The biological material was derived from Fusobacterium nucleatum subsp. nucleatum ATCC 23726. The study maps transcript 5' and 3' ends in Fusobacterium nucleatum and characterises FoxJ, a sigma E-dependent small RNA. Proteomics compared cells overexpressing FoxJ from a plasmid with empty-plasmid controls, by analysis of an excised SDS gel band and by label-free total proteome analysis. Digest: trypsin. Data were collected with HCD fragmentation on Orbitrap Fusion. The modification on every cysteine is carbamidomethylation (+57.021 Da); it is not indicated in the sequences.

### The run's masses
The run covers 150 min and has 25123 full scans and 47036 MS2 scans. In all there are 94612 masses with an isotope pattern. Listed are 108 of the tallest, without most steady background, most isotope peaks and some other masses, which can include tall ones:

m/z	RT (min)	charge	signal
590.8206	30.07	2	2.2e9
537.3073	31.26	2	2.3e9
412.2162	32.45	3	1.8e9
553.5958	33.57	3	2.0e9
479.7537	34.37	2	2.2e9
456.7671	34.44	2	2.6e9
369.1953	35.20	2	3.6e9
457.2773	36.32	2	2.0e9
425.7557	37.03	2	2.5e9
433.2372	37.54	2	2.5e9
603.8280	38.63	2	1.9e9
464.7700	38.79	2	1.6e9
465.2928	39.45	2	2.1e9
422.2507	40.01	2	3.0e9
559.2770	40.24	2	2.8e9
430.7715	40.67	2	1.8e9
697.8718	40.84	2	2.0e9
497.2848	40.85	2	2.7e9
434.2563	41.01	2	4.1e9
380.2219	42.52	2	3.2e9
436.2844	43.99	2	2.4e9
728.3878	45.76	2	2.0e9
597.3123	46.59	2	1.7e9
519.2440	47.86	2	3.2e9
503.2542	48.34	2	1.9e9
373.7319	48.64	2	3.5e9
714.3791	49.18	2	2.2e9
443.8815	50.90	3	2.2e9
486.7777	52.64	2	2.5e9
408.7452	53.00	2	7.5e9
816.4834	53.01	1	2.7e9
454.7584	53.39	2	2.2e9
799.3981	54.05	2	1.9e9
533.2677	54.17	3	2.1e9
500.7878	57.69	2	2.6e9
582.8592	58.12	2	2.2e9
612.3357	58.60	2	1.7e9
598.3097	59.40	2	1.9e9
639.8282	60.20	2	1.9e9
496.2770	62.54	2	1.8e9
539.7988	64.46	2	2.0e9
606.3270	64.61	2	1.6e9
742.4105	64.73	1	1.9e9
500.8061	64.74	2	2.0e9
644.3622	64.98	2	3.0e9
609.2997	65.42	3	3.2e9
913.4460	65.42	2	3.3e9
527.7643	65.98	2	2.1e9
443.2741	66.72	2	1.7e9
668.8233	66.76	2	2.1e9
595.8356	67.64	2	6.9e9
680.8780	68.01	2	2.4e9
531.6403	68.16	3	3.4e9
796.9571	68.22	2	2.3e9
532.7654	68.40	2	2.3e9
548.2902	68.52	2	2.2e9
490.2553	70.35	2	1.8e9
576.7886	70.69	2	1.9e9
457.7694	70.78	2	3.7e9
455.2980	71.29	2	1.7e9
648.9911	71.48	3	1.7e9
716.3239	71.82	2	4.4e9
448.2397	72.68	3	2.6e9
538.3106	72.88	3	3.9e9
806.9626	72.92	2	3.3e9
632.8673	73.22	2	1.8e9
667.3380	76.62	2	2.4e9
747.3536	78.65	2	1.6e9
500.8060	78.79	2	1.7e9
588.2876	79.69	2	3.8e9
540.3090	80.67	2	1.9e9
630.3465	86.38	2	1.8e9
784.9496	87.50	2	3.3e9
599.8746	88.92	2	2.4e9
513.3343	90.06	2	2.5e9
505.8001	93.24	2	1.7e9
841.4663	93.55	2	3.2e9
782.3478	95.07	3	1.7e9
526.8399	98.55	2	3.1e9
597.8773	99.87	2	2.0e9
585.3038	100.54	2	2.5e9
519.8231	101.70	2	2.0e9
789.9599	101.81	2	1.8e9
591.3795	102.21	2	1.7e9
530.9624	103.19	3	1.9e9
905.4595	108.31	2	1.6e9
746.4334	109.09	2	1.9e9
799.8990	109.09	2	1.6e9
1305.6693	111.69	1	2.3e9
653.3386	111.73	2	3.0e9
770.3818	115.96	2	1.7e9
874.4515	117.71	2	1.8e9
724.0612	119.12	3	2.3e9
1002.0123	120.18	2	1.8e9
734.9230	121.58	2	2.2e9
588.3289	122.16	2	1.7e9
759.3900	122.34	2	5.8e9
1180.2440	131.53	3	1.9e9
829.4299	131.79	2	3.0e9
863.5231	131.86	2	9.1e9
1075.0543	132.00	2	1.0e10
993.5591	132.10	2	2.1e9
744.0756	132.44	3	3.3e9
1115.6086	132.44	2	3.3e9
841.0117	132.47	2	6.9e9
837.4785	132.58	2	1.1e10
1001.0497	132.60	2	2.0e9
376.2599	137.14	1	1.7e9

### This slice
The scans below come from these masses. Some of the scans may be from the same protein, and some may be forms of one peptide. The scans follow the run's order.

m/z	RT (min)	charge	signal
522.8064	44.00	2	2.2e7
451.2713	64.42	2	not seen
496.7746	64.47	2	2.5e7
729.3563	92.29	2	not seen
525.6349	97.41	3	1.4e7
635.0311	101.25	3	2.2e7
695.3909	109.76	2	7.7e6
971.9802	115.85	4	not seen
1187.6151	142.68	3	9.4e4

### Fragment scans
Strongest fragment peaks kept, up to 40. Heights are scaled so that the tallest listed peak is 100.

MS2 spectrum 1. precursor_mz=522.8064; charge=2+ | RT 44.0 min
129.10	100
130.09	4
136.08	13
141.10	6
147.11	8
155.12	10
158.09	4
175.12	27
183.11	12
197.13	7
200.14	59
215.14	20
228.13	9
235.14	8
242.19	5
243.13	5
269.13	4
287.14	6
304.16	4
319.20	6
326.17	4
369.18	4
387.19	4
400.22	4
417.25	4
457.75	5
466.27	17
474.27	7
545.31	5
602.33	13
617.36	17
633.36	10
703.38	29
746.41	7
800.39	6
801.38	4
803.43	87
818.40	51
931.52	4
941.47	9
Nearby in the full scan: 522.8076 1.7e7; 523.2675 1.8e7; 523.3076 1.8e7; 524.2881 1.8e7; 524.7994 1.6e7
Assigned peaks: y1-NH3 (158.09) | y1 (175.12) | b2 (242.19) | y2-NH3 (287.14) | y2 (304.16) | int. GESL (387.19) | y3-NH3 (400.22) | y3 (417.25) | y8-NH3^2 (457.75) | y8^2 (466.27) | y5 (617.36) | y6 (746.41) | y7 (803.43) | y8 (931.52)
Match: LKGESLIER
Match confidence: secure
Source protein: 1-deoxy-D-xylulose-5-phosphate synthase (dxs, Q8R639)
Probably co-isolated: NIDTGAGLER [z=2] - b2 (228.13) | y4 (474.27) | y5 (545.31) | y6 (602.33) | y7 (703.38) | y8 (818.40)

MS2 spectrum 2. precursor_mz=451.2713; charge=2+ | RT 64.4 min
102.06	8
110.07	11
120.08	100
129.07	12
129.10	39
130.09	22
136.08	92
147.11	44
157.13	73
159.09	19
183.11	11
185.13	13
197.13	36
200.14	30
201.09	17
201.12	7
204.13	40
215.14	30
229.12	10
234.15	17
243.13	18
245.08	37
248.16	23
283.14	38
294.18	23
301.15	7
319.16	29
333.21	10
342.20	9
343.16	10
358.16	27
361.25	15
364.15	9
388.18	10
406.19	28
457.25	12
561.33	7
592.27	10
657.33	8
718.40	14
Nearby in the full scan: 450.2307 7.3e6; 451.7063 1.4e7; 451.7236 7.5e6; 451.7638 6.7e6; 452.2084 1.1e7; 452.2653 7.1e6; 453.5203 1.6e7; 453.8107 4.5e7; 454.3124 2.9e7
Assigned peaks: imm(E) (102.06) | y1-H2O (129.10) | y1-NH3 (130.09) | y1 (147.11) | a2 (200.14) | y2 (234.15) | y3 (333.21) | y5 (561.33)
Match: NLIEVVSK
Match confidence: probable
Source protein: 1-deoxy-D-xylulose-5-phosphate synthase (dxs, Q8R639)

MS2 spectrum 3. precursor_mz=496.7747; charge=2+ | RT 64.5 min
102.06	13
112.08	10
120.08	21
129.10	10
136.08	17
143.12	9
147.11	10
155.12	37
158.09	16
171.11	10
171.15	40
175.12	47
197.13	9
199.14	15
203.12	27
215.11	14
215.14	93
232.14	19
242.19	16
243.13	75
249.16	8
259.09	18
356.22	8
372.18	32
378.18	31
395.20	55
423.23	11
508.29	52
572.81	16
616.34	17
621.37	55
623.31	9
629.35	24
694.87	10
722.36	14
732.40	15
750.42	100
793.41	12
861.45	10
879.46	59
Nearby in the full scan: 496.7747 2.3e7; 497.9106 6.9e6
Assigned peaks: imm(E) (102.06) | imm(Y) (136.08) | y1-NH3 (158.09) | y1 (175.12) | y2-NH3 (215.11) | a2 (215.14) | y2 (232.14) | b2 (243.13) | int. EE (259.09) | int. ELI (356.22) | b3 (372.18) | y3-NH3 (378.18) | y3 (395.20) | y4 (508.29) | y5 (621.37) | y6-H2O (732.40) | y6 (750.42) | y7-H2O (861.45) | y7 (879.46)
Match: IEELIYGR
Match confidence: secure
Source protein: 1-deoxy-D-xylulose-5-phosphate synthase (dxs, Q8R639)

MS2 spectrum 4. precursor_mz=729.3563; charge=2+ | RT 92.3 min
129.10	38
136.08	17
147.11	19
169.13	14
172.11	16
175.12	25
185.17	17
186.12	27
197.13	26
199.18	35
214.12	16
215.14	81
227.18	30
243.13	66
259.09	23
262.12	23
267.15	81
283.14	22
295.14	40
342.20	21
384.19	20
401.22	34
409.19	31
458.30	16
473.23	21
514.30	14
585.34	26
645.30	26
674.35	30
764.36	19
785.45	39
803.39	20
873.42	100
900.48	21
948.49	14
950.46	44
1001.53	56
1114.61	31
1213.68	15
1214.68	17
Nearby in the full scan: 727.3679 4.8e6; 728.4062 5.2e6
Assigned peaks: y1-H2O (129.10) | y1 (147.11) | a2 (267.15) | b2 (295.14) | b3 (409.19) | y6 (674.35) | y7 (803.39) | y8 (950.46)
Match: FFNVFEGNNIEK
Match confidence: secure
Source protein: 1-deoxy-D-xylulose-5-phosphate synthase (dxs, Q8R639)

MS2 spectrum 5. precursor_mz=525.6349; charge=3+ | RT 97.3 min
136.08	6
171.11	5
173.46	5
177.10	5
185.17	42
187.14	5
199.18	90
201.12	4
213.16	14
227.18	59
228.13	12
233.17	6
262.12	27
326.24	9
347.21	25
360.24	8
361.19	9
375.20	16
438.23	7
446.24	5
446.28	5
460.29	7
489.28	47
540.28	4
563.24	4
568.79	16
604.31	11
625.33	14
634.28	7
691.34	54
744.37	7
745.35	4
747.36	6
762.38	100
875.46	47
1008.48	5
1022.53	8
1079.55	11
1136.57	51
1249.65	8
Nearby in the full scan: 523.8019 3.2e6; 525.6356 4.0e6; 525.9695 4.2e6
Assigned peaks: int. LG (171.11) | int. LV-CO (185.17) | a2 (199.18) | int. LV (213.16) | b2 (227.18) | int. LGG (228.13) | int. GGF (262.12) | b3 (326.24) | y3 (360.24) | int. LGGF (375.20) | y8^2 (438.23) | y4 (489.28) | y10^2 (540.28) | y11^2 (568.79) | y5 (604.31) | y12^2 (625.33) | y6 (691.34) | y7-H2O (744.37) | y7-NH3 (745.35) | y7 (762.38) | y8 (875.46) | y9 (1022.53) | y10 (1079.55) | y11 (1136.57) | y12 (1249.65)
Match: LLVLGGFLASDERGK
Match confidence: secure
Source protein: Corrinoid adenosyltransferase (HMPREF0397_0642, D5RBQ7)

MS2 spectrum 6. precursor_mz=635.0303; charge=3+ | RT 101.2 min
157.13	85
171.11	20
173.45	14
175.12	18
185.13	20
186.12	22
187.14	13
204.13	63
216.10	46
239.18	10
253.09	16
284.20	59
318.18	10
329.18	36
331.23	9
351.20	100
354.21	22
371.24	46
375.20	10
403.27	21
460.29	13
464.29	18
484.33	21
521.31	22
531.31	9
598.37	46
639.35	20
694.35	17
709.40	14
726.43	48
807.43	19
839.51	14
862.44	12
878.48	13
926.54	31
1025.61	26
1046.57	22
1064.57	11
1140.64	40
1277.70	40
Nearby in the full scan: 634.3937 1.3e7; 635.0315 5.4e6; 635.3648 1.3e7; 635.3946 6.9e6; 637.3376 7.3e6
Assigned peaks: a2 (157.13) | y1 (175.12) | b2 (185.13) | y3^2 (186.12) | int. SQ (216.10) | int. HD (253.09) | int. ISQ (329.18) | y3-NH3 (354.21) | y3 (371.24) | y4 (484.33) | y5 (598.37) | y11^2 (639.35) | y6-NH3 (709.40) | y6 (726.43) | y7 (839.51) | b8 (878.48) | y8 (926.54) | y9 (1025.61) | b10-H2O (1046.57) | b10 (1064.57) | y10 (1140.64) | y11 (1277.70)
Match: AISQLIHDVSIQNLPVR
Match confidence: secure
Source protein: 1-deoxy-D-xylulose-5-phosphate synthase (dxs, Q8R639)

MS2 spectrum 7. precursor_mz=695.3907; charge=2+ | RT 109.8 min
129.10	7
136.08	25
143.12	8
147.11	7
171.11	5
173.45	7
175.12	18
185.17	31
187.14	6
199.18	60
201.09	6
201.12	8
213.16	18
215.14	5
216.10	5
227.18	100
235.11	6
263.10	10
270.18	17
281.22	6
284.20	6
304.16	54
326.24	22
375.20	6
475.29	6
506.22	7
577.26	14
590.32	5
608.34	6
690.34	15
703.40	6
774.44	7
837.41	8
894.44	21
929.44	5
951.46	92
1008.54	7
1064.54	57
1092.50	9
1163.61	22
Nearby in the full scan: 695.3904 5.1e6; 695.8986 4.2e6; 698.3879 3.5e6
Against scan 5, the neutral mass is about 185.12 Da lighter. Shared peaks include scan 5's b2 and b3. Moved by the same mass: scan 5's y3 to 175.12 (y1 here), y4 to 304.16 (y2 here), y6 to 506.22 (y4 here), y7 to 577.26 (y5 here), y8 to 690.34 (y6 here).
Assigned peaks: int. LG-CO (143.12) | int. LG (171.11) | y1 (175.12) | int. LV-CO (185.17) | a2 (199.18) | int. LV (213.16) | b2 (227.18) | int. VLG (270.18) | y2 (304.16) | b3 (326.24) | int. LGGF (375.20) | y4 (506.22) | y5 (577.26) | y6 (690.34) | y7 (837.41) | y8 (894.44) | y9 (951.46) | y10 (1064.54) | y11 (1163.61)
Match: LLVLGGFLASDER
Match confidence: secure
Source protein: Corrinoid adenosyltransferase (HMPREF0397_0642, D5RBQ7)

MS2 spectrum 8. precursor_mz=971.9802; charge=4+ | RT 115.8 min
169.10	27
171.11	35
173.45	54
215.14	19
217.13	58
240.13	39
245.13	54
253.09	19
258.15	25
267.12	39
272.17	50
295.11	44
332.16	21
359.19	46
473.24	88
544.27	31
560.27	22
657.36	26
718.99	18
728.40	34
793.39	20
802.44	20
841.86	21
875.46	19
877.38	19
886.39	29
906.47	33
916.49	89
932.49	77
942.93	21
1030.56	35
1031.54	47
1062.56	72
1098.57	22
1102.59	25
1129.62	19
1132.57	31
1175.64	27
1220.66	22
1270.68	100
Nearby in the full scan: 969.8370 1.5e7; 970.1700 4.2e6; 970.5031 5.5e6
Assigned peaks: int. PA (169.10) | b2 (171.11) | int. PF-CO (217.13) | b3-H2O (240.13) | int. PF (245.13) | int. DH (253.09) | b3 (258.15) | int. SPF (332.16) | y3 (359.19) | y4 (473.24) | y5 (544.27) | y6 (657.36) | y7 (728.40) | y8 (875.46) | y9 (932.49) | y22-H2O^2 (1030.56) | y11 (1102.59) | y13 (1270.68)
Match: GLSPFLDPNESSYDHFISGHAGTALPAAVGFAIANPDK via the M+1 peak
Match confidence: probable
Source protein: 1-deoxy-D-xylulose-5-phosphate synthase (dxs, Q8R639)

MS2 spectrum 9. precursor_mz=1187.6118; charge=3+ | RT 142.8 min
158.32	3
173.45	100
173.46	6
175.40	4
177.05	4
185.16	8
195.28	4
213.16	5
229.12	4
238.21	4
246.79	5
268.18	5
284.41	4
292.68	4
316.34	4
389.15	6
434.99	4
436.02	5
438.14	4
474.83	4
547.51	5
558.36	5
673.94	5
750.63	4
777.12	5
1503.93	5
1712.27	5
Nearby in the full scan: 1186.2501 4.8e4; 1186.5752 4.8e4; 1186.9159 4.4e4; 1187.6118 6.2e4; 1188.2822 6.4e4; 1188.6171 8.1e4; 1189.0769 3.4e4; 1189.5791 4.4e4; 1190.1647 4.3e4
Assigned peaks: none
Match: none found

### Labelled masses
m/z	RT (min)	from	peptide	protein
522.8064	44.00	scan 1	LKGESLIER	dxs
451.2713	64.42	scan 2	NLIEVVSK	dxs
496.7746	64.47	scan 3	IEELIYGR	dxs
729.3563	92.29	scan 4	FFNVFEGNNIEK	dxs
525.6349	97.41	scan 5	LLVLGGFLASDERGK	Corrinoid adenosyltransferase (D5RBQ7)
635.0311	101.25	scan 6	AISQLIHDVSIQNLPVR	dxs
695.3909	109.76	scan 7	LLVLGGFLASDER	Corrinoid adenosyltransferase (D5RBQ7)
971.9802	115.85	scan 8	GLSPFLDPNESSYDHFISGHAGTALPAAVGFAIANPDK via the M+1 peak	dxs
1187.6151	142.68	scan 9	no label	-

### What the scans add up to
- Scans 1, 2, 3, 4, 6 and 8: 6 peptides of 1-deoxy-D-xylulose-5-phosphate synthase (dxs, Q8R639). These scans cover residues 15-22, 80-117, 226-237, 372-388 and 582-598 of its 600 residues.
- Scans 5 and 7: 2 peptides of Corrinoid adenosyltransferase (HMPREF0397_0642, D5RBQ7). These scans cover residues 73-87 of its 192 residues.